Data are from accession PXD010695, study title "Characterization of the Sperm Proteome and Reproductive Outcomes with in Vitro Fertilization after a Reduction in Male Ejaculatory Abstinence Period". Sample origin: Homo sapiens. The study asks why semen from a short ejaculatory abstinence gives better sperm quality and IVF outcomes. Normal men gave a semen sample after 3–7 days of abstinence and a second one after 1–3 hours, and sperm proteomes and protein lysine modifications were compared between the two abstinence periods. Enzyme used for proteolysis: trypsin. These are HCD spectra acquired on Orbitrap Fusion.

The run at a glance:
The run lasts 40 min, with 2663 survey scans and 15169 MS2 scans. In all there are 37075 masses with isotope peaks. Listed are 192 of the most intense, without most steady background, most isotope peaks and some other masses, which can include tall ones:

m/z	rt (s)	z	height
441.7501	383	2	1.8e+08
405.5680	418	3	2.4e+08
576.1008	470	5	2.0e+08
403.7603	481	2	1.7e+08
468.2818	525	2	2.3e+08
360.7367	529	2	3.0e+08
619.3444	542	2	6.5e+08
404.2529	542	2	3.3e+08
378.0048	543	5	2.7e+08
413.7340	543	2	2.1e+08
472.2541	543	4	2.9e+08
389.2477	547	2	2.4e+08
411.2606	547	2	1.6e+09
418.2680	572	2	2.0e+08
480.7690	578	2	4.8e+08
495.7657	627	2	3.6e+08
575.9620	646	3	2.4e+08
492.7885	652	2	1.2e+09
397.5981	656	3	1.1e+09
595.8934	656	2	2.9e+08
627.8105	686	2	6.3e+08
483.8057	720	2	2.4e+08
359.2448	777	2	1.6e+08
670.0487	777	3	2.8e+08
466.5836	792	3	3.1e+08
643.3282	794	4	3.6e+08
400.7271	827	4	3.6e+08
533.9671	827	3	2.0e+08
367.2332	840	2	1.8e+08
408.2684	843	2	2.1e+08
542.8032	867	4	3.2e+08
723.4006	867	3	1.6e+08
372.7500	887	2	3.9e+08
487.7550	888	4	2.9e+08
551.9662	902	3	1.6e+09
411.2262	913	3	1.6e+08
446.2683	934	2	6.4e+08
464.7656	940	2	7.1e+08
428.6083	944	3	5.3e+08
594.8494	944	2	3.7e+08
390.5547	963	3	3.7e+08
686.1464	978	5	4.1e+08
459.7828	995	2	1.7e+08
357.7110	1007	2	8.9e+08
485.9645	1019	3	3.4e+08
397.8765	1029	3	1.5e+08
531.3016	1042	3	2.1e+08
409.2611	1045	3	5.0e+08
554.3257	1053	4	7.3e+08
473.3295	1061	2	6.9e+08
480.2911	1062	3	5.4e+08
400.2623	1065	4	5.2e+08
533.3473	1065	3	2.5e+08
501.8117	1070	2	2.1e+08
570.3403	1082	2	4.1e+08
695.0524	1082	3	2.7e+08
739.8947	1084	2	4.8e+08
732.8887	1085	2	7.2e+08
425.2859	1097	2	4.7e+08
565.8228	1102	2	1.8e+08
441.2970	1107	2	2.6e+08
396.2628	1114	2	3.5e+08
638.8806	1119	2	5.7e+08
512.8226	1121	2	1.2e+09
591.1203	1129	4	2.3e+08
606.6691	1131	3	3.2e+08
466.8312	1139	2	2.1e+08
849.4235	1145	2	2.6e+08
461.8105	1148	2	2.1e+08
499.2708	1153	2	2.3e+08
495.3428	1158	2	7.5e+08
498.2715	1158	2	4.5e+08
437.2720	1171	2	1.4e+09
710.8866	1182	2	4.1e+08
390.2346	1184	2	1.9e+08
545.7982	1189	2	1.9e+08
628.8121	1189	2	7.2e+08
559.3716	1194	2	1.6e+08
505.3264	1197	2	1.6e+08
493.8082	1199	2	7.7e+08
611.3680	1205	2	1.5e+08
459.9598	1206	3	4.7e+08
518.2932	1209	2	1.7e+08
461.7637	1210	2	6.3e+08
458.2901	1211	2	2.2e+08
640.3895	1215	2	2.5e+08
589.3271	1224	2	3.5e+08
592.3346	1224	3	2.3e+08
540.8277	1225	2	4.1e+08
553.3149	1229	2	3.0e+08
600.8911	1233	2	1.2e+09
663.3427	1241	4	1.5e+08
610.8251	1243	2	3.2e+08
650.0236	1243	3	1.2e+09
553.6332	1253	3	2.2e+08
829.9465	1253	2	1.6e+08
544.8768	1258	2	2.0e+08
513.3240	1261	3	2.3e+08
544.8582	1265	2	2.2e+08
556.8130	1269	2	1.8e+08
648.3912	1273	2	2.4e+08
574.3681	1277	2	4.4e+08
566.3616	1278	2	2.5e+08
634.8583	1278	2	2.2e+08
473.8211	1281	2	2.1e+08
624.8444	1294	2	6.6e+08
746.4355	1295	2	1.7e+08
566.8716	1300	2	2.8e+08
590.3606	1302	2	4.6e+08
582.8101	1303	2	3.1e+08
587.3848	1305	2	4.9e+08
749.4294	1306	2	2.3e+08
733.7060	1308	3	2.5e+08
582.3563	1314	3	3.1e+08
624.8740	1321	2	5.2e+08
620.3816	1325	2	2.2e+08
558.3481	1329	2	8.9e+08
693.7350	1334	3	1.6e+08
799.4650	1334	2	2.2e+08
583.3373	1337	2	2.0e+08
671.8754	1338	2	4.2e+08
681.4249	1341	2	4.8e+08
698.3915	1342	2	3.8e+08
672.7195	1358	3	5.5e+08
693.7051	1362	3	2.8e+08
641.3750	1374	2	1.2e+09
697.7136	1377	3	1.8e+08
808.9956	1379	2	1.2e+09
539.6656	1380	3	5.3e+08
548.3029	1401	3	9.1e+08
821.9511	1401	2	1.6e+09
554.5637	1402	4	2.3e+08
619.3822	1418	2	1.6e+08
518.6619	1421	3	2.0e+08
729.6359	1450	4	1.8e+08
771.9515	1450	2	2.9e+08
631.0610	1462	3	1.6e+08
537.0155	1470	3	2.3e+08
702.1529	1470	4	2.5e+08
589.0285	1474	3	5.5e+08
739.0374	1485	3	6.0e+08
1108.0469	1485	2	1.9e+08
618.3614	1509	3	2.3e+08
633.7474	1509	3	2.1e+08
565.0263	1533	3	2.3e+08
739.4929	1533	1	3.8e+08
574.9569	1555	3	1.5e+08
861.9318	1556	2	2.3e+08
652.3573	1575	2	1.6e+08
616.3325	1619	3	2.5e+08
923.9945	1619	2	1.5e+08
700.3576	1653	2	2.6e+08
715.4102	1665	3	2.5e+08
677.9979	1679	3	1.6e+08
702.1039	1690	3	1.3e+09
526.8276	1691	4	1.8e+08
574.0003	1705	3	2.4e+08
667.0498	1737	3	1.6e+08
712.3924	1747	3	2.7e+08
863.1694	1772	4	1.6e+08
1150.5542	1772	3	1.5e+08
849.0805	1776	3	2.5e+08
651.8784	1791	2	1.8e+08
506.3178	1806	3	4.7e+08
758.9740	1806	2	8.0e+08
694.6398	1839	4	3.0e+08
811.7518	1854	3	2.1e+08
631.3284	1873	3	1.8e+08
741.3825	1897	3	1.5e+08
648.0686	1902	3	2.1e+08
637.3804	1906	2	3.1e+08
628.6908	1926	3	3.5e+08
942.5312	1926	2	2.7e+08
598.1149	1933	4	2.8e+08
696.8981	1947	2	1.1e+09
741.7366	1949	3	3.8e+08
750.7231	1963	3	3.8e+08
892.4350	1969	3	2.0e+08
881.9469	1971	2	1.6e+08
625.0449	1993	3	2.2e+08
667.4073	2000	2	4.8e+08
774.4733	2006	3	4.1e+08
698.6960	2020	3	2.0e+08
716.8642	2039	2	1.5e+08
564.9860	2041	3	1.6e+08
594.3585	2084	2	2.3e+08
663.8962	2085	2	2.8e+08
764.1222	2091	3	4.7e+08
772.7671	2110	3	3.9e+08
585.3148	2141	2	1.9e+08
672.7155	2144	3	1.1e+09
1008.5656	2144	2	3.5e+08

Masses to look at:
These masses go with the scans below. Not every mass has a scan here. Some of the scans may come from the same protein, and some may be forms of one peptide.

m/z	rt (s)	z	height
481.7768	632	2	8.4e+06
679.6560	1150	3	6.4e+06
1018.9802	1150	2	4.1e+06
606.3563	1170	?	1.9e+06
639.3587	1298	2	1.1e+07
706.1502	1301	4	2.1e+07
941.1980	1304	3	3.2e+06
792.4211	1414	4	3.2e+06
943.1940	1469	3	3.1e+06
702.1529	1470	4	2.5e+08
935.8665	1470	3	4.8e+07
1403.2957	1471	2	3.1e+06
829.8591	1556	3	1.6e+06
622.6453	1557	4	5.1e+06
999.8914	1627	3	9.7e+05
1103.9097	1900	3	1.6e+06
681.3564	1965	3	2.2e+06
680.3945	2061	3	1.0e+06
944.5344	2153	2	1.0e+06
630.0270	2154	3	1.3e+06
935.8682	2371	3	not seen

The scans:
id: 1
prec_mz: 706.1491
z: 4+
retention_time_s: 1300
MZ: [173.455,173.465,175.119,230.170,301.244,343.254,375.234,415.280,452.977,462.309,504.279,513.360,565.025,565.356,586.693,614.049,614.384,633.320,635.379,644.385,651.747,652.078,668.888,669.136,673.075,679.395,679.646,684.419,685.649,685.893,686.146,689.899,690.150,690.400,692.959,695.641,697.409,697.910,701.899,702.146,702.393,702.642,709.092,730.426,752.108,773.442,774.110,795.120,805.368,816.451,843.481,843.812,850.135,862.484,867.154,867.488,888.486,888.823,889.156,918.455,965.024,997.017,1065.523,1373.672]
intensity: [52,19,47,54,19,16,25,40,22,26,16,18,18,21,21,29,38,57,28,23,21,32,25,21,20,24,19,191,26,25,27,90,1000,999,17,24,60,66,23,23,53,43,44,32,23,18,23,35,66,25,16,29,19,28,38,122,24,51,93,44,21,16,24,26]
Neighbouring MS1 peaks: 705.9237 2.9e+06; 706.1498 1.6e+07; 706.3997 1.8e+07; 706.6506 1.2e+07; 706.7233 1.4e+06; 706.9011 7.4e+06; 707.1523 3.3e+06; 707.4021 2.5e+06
Top candidate: (tmt)-ELK(tmt)PTK(tmt)PM(ox)QFLGDEETVR (0.90)
Protein: Phosphoglycerate mutase 2 (PGAM2, P15259)
Peak annotations: parent-CH4SO 4+ 690.150; parent-CH4SO 4+ isotope 690.400; y7 805.368; y5 633.320; whole tag 230.170; parent-NH3 4+ 2nd isotope 702.393; y1 175.119; y8 918.455; parent-NH3 4+ 3rd isotope 702.642; b3 2+ 415.280; b13 3+ 730.426; b10 3+ 635.379; y12-CH4SO 1373.672; b6 3+ 462.309; b15 3+ 816.451; y3 375.234; y9 1065.523; parent-NH3 4+ isotope 702.146; parent-NH3 4+ 701.899; b11 3+ 673.075; b16 3+ 850.135; b14 3+ 773.442; b6 2+ 692.959; y15 2+ 997.017; y4 504.279

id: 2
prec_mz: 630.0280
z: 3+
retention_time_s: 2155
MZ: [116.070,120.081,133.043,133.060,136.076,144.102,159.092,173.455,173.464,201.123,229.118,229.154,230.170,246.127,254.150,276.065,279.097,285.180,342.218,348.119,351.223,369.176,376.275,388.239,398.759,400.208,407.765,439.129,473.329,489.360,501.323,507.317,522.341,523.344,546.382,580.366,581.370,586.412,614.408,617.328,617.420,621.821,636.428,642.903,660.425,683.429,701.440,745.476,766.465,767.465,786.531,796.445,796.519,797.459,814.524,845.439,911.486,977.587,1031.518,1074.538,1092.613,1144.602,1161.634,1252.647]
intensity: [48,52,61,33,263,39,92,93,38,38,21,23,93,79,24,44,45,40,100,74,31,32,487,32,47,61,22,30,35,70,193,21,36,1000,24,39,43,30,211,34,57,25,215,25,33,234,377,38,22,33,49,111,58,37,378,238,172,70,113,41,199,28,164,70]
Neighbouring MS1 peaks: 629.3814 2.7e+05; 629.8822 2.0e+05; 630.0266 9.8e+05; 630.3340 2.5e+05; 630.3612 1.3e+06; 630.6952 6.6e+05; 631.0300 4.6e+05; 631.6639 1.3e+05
Top candidate: (tmt)-TGIISLYDC(cam)IFK(tmt) (0.99)
Protein: Cilia- and flagella-associated protein 90 (CFAP90, A4QMS7)
Peak annotations: y2 523.344; y1 376.275; b6 814.524; b5 701.440; imm(Y) 136.076; b5-H2O 683.429; y3 636.428; b4 614.408; b8 1092.613; b3 501.323; y5 911.486; whole tag 230.170; b7 977.587; b9 1252.647; imm(C(cam)) 133.043; b6-H2O 796.519; imm(F) 120.081; a6 786.531; int. YD 279.097; int. DC(cam) 276.065; int. IS 201.123; a3 473.329; b2 388.239; a4 586.412; int. YDC(cam) 439.129

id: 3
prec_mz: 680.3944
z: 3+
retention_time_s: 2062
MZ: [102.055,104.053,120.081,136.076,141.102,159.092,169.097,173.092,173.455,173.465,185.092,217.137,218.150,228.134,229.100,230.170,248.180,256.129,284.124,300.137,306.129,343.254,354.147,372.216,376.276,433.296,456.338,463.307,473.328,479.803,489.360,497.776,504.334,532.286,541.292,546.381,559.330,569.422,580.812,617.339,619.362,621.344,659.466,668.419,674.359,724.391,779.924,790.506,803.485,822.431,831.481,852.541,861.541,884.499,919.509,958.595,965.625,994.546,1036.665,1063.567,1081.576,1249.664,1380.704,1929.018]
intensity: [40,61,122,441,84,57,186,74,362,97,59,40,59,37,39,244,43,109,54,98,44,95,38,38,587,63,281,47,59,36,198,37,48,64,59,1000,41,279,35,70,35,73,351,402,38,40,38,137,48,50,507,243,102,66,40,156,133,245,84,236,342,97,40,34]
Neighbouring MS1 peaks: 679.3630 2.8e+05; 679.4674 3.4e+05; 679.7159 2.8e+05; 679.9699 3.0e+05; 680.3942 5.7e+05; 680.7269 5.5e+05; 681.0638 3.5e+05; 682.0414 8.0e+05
Top candidate: (tmt)-ILPDYYSPAMLGLK(tmt) (0.99)
Protein: Growth hormone-regulated TBC protein 1 (GRTP1, Q5TC63)
Peak annotations: y3 546.381; y1 376.276; b5 831.481; imm(Y) 136.076; b4 668.419; y4 659.466; b7 1081.576; b2 456.338; b6 994.546; whole tag 230.170; b7-H2O 1063.567; y2 489.360; int. PA 169.097; y7 958.595; y5 790.506; int. SPA 256.129; y6 861.541; int. PAM 300.137; b9 1249.664; b1 343.254; int. PA-CO 141.102; imm(M) 104.053; int. SP 185.092; a5 803.485; b10 1380.704; y7 2+ 479.803

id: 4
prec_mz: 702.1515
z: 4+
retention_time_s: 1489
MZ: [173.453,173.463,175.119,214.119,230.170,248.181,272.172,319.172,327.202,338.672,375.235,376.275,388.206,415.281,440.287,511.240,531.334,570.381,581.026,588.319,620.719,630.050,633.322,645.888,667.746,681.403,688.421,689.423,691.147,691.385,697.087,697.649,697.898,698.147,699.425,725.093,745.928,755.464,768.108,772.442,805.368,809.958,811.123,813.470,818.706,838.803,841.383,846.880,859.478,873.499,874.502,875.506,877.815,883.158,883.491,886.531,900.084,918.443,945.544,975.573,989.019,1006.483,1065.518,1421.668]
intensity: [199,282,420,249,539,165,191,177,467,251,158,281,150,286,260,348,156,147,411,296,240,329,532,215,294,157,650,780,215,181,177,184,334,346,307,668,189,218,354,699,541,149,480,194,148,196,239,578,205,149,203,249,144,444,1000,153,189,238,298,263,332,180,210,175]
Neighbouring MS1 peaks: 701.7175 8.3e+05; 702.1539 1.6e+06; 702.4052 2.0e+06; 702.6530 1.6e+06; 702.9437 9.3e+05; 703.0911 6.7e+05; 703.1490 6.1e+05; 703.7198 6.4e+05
Relative to scan 1, the neutral mass is about 15.99 Da lighter. Shared peaks include that scan's b3 2+, y1, y3, y5, y7 and y9. Moved by the same mass, divided by the ion's charge: scan 1's b10 3+ to 630.050, b11 3+ to 667.746, b13 3+ to 725.093, b14 3+ to 768.108, b15 3+ to 811.123.
Top candidate: (tmt)-ELK(tmt)PTK(tmt)PMQFLGDEETVR (0.99)
Protein: Phosphoglycerate mutase 2 (PGAM2, P15259)
Peak annotations: b13 3+ 725.093; y7 805.368; whole tag 230.170; y5 633.322; b15 3+ 811.123; y1 175.119; b9 3+ 581.026; b14 3+ 768.108; parent-NH3 4+ isotope 698.147; parent-NH3 4+ 697.898; y15 2+ 989.019; b10 3+ 630.050; b11 3+ 667.746; b3 2+ 415.281; y9 1065.518; parent-H2O 4+ 697.649; y12 1421.668; y3 375.235

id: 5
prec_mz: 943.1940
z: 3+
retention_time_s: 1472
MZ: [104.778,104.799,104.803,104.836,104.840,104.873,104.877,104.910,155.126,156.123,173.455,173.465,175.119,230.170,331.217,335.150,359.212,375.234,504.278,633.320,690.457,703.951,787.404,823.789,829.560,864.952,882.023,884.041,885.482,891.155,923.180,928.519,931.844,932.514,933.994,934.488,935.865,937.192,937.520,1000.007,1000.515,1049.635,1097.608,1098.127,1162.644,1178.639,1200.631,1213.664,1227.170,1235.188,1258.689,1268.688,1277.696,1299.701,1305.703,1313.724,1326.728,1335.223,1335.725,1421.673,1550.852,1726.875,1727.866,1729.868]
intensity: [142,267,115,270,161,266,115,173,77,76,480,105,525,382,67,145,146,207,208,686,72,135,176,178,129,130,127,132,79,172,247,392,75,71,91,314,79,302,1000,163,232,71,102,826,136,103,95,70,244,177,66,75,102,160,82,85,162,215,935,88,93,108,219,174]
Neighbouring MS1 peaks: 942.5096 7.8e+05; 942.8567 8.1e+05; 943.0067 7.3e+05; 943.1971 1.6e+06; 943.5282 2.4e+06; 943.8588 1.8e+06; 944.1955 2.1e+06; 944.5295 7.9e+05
Top candidate: unidentified

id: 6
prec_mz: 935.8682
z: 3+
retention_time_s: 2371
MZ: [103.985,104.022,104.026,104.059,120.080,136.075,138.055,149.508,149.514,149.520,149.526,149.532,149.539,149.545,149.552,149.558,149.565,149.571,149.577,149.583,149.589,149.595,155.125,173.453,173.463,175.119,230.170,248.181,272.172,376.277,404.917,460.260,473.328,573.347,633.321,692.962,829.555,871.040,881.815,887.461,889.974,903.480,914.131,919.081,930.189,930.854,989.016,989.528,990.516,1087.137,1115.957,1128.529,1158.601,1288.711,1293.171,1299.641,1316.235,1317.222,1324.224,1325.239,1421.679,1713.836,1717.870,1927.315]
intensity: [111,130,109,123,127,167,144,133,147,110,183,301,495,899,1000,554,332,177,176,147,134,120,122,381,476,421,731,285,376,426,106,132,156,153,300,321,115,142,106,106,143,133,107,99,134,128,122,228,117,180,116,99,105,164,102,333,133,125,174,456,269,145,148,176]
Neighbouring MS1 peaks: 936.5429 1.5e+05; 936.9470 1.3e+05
The same neutral mass as scan 4, at another charge, but 15 min later. Shared peaks include that scan's y1, y5, y12 and y15 2+.
Top candidate: (tmt)-ELK(tmt)PTK(tmt)PMQFLGDEETVR (0.90)
Protein: Phosphoglycerate mutase 2 (PGAM2, P15259)
Peak annotations: whole tag 230.170; y1 175.119; b6 2+ 692.962; y5 633.321; y12 1421.679; b13 2+ 1087.137; y13 2+ 889.974; b9 2+ 871.040; parent-NH3 3+ 930.189; b17 2+ 1316.235; imm(F) 120.080; y15 2+ 989.016; b3 829.555

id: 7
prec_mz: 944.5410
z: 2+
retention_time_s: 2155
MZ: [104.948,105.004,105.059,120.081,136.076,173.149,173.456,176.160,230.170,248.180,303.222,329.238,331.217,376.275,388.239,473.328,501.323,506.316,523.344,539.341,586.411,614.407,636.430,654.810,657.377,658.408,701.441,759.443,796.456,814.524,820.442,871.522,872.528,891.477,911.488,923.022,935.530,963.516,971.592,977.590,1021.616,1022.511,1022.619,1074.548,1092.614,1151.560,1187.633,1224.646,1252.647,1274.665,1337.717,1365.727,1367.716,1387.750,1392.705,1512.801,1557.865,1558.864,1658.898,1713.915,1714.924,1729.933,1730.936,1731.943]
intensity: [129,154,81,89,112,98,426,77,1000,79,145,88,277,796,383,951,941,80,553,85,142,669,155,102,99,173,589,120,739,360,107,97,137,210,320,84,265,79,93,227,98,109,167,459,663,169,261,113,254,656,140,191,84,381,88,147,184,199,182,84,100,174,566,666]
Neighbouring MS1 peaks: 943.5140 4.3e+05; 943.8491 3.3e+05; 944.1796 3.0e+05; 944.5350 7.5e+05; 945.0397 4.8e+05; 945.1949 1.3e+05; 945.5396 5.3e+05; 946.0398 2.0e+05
The same neutral mass as scan 2, at another charge and at about the same time. The peaks in common include scan 2's b6, b7, b8, b9, y1, y2, y3 and y5.
Top candidate: (tmt)-TGIISLYDC(cam)IFK(tmt) (0.99)
Protein: Cilia- and flagella-associated protein 90 (CFAP90, A4QMS7)
Peak annotations: whole tag 230.170; a3 473.328; b3 501.323; y1 376.275; y4 796.456; b4 614.407; b8 1092.614; y8 1274.665; b5 701.441; y2 523.344; y6 1074.548; b2 388.239; y9 1387.750; b6 814.524; y5 911.488; b1 331.217; parent-H2O 2+ 935.530; y7 1187.633; b9 1252.647; b7 977.590; y11 isotope 1558.864; b10 1365.727; y11 1557.865; y3 636.430; b11 1512.801; a1 303.222; a4 586.411; a9 1224.646; imm(Y) 136.076; imm(F) 120.081; y2-NH3 506.316

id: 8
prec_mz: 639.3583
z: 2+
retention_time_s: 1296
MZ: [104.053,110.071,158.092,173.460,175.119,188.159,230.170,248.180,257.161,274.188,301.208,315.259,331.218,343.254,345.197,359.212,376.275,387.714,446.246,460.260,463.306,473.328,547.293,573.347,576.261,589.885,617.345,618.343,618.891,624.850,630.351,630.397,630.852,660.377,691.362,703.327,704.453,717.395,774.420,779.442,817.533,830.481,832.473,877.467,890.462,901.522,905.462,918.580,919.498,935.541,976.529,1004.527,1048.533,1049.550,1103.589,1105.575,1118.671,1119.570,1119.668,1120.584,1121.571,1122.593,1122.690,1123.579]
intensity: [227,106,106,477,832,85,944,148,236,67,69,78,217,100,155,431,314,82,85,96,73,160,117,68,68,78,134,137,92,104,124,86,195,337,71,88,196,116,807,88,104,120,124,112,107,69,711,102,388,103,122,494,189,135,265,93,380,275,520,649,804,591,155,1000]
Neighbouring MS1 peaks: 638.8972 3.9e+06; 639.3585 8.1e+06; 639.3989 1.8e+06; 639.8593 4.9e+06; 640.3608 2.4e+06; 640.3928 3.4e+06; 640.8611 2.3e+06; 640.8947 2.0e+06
Top candidate: (tmt)-ESTLNMVVR (0.99)
Protein: Serine protease HTRA1 (HTRA1, Q92743)
Peak annotations: whole tag 230.170; y1 175.119; b5 774.420; b6 905.462; b7 1004.527; b1 359.212; y8 919.498; b4 660.377; b8 1103.589; y2-NH3 257.161; imm(M) 104.053; a1 331.218; parent-NH3 2+ 630.852; y5 618.343; y7 832.473; parent-H2O 2+ 630.351; a7 976.529; b3 547.293; a6 877.467; y1-NH3 158.092; y8 2+ 460.260; b2 446.246; y2 274.188

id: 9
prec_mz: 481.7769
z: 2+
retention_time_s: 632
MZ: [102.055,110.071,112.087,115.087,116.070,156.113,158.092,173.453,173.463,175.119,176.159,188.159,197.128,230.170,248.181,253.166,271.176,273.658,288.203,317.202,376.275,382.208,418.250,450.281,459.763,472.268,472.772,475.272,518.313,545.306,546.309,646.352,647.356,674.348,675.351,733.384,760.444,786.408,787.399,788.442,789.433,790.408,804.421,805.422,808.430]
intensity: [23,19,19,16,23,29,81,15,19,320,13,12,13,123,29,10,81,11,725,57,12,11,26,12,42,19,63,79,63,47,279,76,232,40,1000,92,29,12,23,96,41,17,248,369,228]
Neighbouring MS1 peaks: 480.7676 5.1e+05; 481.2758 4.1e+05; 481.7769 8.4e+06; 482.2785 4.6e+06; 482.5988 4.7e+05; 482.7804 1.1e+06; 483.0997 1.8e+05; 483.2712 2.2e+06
Top candidate: (tmt)-SGTAELR (0.85); or (tmt)-STGAELR (0.10)
Protein: Protocadherin gamma-C4 (PCDHGC4, Q9Y5F7)
Peak annotations for the leading candidate: b5 675.351; y2 288.203; y1 175.119; b4 546.309; a5 647.356; whole tag 230.170; b6 788.442; y1-NH3 158.092; y2-NH3 271.176; b3 475.272; y6 646.352; parent-H2O 2+ 472.772; a4 518.313; b1 317.202; a6 760.444; imm(E) 102.055; imm(R-NH3) 112.087

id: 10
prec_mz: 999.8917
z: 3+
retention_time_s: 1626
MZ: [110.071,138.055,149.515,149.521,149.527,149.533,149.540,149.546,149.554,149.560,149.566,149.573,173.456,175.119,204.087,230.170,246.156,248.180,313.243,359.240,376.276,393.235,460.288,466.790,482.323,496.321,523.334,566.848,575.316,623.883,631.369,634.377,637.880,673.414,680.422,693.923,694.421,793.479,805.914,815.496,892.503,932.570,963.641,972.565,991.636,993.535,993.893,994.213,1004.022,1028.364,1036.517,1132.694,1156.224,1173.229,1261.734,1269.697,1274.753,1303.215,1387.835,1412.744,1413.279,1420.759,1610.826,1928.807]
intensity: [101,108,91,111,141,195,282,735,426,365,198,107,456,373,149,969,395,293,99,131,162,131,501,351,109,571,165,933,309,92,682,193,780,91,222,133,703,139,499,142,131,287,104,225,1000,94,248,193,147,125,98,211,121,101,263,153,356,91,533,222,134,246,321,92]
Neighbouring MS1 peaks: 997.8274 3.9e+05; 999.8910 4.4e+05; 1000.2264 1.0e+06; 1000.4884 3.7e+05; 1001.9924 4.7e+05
Top candidate: (tmt)-YAGLK(tmt)PGELPTC(triox)ESLK(tmt)DTIAR (0.90)
Protein: Phosphoglycerate mutase 2 (PGAM2, P15259)
Peak annotations: b5 991.636; whole tag 230.170; y8 2+ 566.848; b8 2+ 637.880; b9 2+ 694.421; y9 2+ 631.369; b5 2+ 496.321; b9 1387.835; y4 460.288; y12 2+ 805.914; y2 246.156; y1 175.119; b8 1274.753; y6 2+ 466.790; y12 1610.826; y5 575.316; y6 932.570; y9 1261.734; parent-H2O 3+ 993.893; y8 1132.694; b4 634.377; parent-NH3 3+ 994.213; y7 2+ 523.334; b17 2+ 1269.697; y16 2+ 1004.022; b11 2+ 793.479; y3 359.240; b1 393.235; a5 963.641; y20 2+ 1303.215

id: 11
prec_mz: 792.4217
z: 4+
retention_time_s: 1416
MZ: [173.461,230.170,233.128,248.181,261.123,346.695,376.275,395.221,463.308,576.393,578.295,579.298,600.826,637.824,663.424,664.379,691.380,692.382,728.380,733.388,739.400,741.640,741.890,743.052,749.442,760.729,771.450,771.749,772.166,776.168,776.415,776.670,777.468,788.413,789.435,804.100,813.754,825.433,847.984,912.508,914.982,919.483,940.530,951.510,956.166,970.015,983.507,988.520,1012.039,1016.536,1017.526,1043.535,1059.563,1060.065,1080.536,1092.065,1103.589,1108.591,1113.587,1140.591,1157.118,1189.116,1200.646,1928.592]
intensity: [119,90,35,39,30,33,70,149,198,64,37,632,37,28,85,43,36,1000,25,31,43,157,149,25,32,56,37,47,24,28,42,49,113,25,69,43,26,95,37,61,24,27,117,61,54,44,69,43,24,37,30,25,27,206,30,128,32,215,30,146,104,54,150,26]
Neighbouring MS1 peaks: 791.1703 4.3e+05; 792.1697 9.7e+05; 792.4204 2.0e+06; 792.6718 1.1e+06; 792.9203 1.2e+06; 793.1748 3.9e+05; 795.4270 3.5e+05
Top candidate: (tmt)-SFDIPPPPM(ox)DEK(tmt)HPYYNSISK(tmt) at M+1 (0.99)
Protein: Phosphoglycerate mutase 2 (PGAM2, P15259)
Peak annotations: b4 692.382; b3 579.298; y15-CH4SO 2+ 1108.591; y14-CH4SO 2+ 1060.065; y2 463.308; y8 1200.646; y15 2+ 1140.591; y14 2+ 1092.065; y6 940.530; y5 777.468; y16-CH4SO 2+ 1157.118; y17 3+ 825.433; whole tag 230.170; y4 663.424; y1 376.275; b5 789.435; b13 2+ 983.507; y3 576.393; y11 2+ 912.508; y15 3+ 760.729; y16 2+ 1189.116; parent-CH4SO 4+ 2nd isotope 776.670; y12 2+ 970.015; parent-CH4SO 4+ isotope 776.415; y8 2+ 600.826; y10 2+ 847.984; int. PY-CO 233.128; y7 1103.589; int. PY 261.123; parent-CH4SO 4+ 776.168; y13 2+ 1043.535; y14 3+ 728.380; b12 2+ 914.982

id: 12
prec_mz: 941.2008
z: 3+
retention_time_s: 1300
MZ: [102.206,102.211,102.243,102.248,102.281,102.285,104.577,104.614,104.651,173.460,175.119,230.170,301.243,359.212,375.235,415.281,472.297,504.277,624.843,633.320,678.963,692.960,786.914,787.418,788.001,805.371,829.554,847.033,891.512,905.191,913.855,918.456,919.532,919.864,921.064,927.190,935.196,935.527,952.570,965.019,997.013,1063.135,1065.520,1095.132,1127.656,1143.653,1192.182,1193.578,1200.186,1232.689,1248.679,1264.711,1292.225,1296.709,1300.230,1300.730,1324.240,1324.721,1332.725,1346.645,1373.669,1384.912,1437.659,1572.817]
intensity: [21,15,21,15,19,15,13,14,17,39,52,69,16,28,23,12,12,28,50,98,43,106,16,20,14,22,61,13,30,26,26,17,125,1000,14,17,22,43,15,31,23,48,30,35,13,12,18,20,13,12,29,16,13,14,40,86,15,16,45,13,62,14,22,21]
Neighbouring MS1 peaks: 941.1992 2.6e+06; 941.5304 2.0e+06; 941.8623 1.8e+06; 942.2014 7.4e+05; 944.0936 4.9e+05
The same neutral mass as scan 1, at another charge and at about the same time. Shared peaks include that scan's y1, y3, y4, y5, y7, y8, y9 and y15 2+.
Top candidate: (tmt)-ELK(tmt)PTK(tmt)PM(ox)QFLGDEETVR (0.99)
Protein: Phosphoglycerate mutase 2 (PGAM2, P15259)
Peak annotations: parent-CH4SO 3+ 919.864; b6 2+ 692.960; y5 633.320; whole tag 230.170; y12-CH4SO 1373.669; b3 829.554; y1 175.119; parent-NH3 3+ 935.527; b13 2+ 1095.132; y15-CH4SO 2+ 965.019; y9 1065.520; y4 504.277; b1 359.212; y3 375.235; y15 2+ 997.013; y12 1437.659; parent-H2O 3+ 935.196; y7 805.371; y10 1193.578; y8 918.456; b17 2+ 1324.240; b10 2+ 952.570; b6 1384.912; b2 472.297; b3 2+ 415.281

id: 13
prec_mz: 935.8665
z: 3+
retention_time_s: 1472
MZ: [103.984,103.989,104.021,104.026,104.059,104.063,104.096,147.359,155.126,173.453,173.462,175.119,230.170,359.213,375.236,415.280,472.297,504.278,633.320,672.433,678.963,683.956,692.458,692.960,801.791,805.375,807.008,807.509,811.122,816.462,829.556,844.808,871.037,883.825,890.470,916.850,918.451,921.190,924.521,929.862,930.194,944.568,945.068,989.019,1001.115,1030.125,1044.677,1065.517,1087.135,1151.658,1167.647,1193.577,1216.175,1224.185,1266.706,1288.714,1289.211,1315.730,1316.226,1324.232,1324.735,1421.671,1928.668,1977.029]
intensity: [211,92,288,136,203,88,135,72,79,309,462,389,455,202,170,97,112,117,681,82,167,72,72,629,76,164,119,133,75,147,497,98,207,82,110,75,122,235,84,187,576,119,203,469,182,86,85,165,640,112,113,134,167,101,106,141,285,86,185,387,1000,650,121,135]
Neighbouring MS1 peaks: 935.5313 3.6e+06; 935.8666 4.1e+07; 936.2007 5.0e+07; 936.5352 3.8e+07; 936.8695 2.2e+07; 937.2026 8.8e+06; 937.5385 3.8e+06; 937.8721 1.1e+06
Same neutral mass as scan 4, at another charge and at about the same time. Recurring here: scan 4's b3 2+, y1, y3, y5, y7, y9, y12 and y15 2+.
Top candidate: (tmt)-ELK(tmt)PTK(tmt)PMQFLGDEETVR (0.99)
Protein: Phosphoglycerate mutase 2 (PGAM2, P15259)
Peak annotations: y5 633.320; y12 1421.671; b13 2+ 1087.135; b6 2+ 692.960; parent-NH3 3+ 930.194; b3 829.556; y15 2+ 989.019; whole tag 230.170; y1 175.119; b9 2+ 871.037; b10 2+ isotope 945.068; b1 359.213; parent-H2O 3+ 929.862; b17 2+ 1316.226; b11 2+ 1001.115; y3 375.236; b15 2+ 1216.175; y9 1065.517; y7 805.375; y17 3+ 816.462; y15 1977.029; y10 1193.577; b8 2+ isotope 807.509; y8 918.451; b10 2+ 944.568; b8 2+ 807.008; y4 504.278; y16 2+ 1167.647; b2 472.297; b14 2+ 1151.658; b16 2+ 1266.706; y17 2+ 1224.185; b3 2+ 415.280; b6-H2O 2+ 683.956

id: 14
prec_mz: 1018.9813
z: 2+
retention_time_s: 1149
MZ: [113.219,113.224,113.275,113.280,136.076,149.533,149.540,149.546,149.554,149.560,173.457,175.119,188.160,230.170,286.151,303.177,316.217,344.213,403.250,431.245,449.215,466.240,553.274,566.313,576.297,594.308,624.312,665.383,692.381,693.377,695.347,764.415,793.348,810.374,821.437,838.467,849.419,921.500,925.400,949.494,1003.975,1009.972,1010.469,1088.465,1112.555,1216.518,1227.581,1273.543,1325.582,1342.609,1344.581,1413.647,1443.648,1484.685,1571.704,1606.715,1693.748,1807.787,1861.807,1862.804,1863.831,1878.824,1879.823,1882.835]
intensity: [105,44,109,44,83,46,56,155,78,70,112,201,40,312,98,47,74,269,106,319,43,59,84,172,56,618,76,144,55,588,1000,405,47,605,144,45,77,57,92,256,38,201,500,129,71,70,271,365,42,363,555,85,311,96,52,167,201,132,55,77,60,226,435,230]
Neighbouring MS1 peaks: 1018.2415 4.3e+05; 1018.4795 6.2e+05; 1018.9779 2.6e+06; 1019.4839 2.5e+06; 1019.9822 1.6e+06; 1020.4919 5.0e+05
Top candidate: (tmt)-NSYVAGQYDDAASYQR (0.99)
Protein: Glucose-6-phosphate 1-dehydrogenase (G6PD, P11413)
Peak annotations: y6 695.347; b3 594.308; y7 810.374; b4 693.377; y12 1344.581; parent-NH3 2+ 1010.469; b5 764.415; y11 1273.543; b10 1342.609; b2 431.245; whole tag 230.170; y13 1443.648; b9 1227.581; b1 344.213; b7 949.494; y15 1693.748; y1 175.119; parent-H2O 2+ 1009.972; a3 566.313; y14 1606.715; b6 821.437; a4 665.383; y9 1088.465; a2 403.250; y2-NH3 286.151; b12 1484.685; y8 925.400; b11 1413.647; y4 553.274; imm(Y) 136.076; y5 624.312; a1 316.217; b8 1112.555; y10 1216.518; y3 466.240; a7 921.500; b3-H2O 576.297; b13 1571.704; y2 303.177; y7-NH3 793.348; y3-NH3 449.215; b10-NH3 1325.582

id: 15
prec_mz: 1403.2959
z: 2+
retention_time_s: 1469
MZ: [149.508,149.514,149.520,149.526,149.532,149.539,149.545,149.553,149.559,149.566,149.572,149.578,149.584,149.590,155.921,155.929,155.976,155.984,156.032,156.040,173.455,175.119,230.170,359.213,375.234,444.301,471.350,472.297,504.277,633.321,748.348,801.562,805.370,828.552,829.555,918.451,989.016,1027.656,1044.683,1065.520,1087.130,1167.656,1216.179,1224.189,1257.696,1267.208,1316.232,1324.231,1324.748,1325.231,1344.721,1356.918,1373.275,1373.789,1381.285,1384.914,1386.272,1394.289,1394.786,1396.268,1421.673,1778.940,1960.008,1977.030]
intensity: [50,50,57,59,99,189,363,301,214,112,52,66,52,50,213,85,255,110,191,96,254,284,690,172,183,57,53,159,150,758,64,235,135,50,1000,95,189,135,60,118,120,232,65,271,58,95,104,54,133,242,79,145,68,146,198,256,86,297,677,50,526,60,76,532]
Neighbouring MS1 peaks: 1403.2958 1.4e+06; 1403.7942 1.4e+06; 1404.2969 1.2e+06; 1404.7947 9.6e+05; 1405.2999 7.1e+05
Same neutral mass as scan 4, at another charge and at about the same time. Recurring here: that scan's y1, y3, y5, y7, y9, y12 and y15 2+.
Top candidate: (tmt)-ELK(tmt)PTK(tmt)PMQFLGDEETVR (0.99)
Protein: Phosphoglycerate mutase 2 (PGAM2, P15259)
Peak annotations: b3 829.555; y5 633.321; whole tag 230.170; parent-NH3 2+ 1394.786; y15 1977.030; y12 1421.673; parent-H2O 2+ 1394.289; y1 175.119; y17 2+ 1224.189; b6 1384.914; a3 801.562; y16 2+ 1167.656; y15 2+ 989.016; y3 375.234; b1 359.213; b2 472.297; y4 504.277; a6 1356.918; y7 805.370; b5 1027.656; b13 2+ 1087.130; y9 1065.520; b17 2+ 1316.232; y8 918.451; y15-NH3 1960.008; b15 2+ 1216.179; y6 748.348; y13 1778.940; b16-H2O 2+ 1257.696; a2 444.301; int. LK(tmt) 471.350

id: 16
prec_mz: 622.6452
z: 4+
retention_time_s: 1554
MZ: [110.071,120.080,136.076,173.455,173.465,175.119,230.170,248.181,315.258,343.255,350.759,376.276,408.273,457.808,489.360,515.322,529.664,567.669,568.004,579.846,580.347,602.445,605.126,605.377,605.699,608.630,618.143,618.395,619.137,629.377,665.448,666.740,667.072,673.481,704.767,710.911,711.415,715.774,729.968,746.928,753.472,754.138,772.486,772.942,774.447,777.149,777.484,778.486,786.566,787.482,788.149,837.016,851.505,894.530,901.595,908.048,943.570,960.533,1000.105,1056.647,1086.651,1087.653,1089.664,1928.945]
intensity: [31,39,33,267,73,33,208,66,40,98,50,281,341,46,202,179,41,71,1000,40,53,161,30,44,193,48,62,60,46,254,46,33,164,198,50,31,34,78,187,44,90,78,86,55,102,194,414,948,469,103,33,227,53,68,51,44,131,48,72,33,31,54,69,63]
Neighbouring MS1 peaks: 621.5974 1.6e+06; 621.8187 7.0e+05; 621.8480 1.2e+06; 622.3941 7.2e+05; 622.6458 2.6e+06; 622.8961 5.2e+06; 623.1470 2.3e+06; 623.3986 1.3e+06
Top candidate: (tmt)-IK(tmt)DVDEK(tmt)ADIALIK(tmt) (0.99)
Protein: Serine protease HTRA1 (HTRA1, Q92743)
Peak annotations: b9 3+ 568.004; y5 786.566; b3 2+ 408.273; y1 376.276; b11 3+ 629.377; y11 2+ 837.016; whole tag 230.170; y2 489.360; y4 673.481; b10 3+ 605.699; y9 2+ 729.968; b5 2+ 515.322; b12 3+ 667.072; y3 602.445; b11 2+ 943.570; y10 2+ 787.482; b1 343.255; y13 3+ 715.774; b12 2+ 1000.105; y12 2+ 894.530; parent-H2O 4+ 618.143; parent-NH3 4+ 618.395; b6 2+ isotope 580.347; b9 2+ 851.505; y6 901.595; b13 3+ 704.767; b2 2+ 350.759; b4 2+ 457.808; y8 2+ 665.448; b10 2+ 908.048; b8 3+ 529.664; b6 2+ 579.846; a1 315.258; b13 2+ 1056.647

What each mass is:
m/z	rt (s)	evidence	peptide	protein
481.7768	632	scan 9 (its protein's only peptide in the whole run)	(tmt)-SGTAELR	PCDHGC4 (rests on one peptide)
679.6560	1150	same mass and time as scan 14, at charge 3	(tmt)-NSYVAGQYDDAASYQR	G6PD
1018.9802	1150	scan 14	(tmt)-NSYVAGQYDDAASYQR	G6PD
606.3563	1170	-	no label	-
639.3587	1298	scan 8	(tmt)-ESTLNMVVR	HTRA1
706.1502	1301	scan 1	(tmt)-ELK(tmt)PTK(tmt)PM(ox)QFLGDEETVR	PGAM2
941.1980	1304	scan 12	(tmt)-ELK(tmt)PTK(tmt)PM(ox)QFLGDEETVR	PGAM2
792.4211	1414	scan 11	(tmt)-SFDIPPPPM(ox)DEK(tmt)HPYYNSISK(tmt) at M+1	PGAM2
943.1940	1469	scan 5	no label	-
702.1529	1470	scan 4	(tmt)-ELK(tmt)PTK(tmt)PMQFLGDEETVR	PGAM2
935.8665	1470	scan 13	(tmt)-ELK(tmt)PTK(tmt)PMQFLGDEETVR	PGAM2
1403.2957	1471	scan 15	(tmt)-ELK(tmt)PTK(tmt)PMQFLGDEETVR	PGAM2
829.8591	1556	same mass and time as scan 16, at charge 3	(tmt)-IK(tmt)DVDEK(tmt)ADIALIK(tmt)	HTRA1
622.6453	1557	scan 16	(tmt)-IK(tmt)DVDEK(tmt)ADIALIK(tmt)	HTRA1
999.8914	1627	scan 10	(tmt)-YAGLK(tmt)PGELPTC(triox)ESLK(tmt)DTIAR	PGAM2
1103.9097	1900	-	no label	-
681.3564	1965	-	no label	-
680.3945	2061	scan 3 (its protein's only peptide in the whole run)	(tmt)-ILPDYYSPAMLGLK(tmt)	GRTP1 (rests on one peptide)
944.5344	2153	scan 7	(tmt)-TGIISLYDC(cam)IFK(tmt)	CFAP90
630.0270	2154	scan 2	(tmt)-TGIISLYDC(cam)IFK(tmt)	CFAP90
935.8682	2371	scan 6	(tmt)-ELK(tmt)PTK(tmt)PMQFLGDEETVR	PGAM2

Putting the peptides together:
- Scans 1, 4, 6, 10, 11, 12, 13 and 15: 3 peptides of Phosphoglycerate mutase 2 (PGAM2, P15259). These scans cover residues 118-138, 142-162 and 223-240 of its 253 residues.
- Scans 8 and 16: 2 peptides of Serine protease HTRA1 (HTRA1, Q92743). These scans cover residues 242-255 and 455-463 of its 480 residues.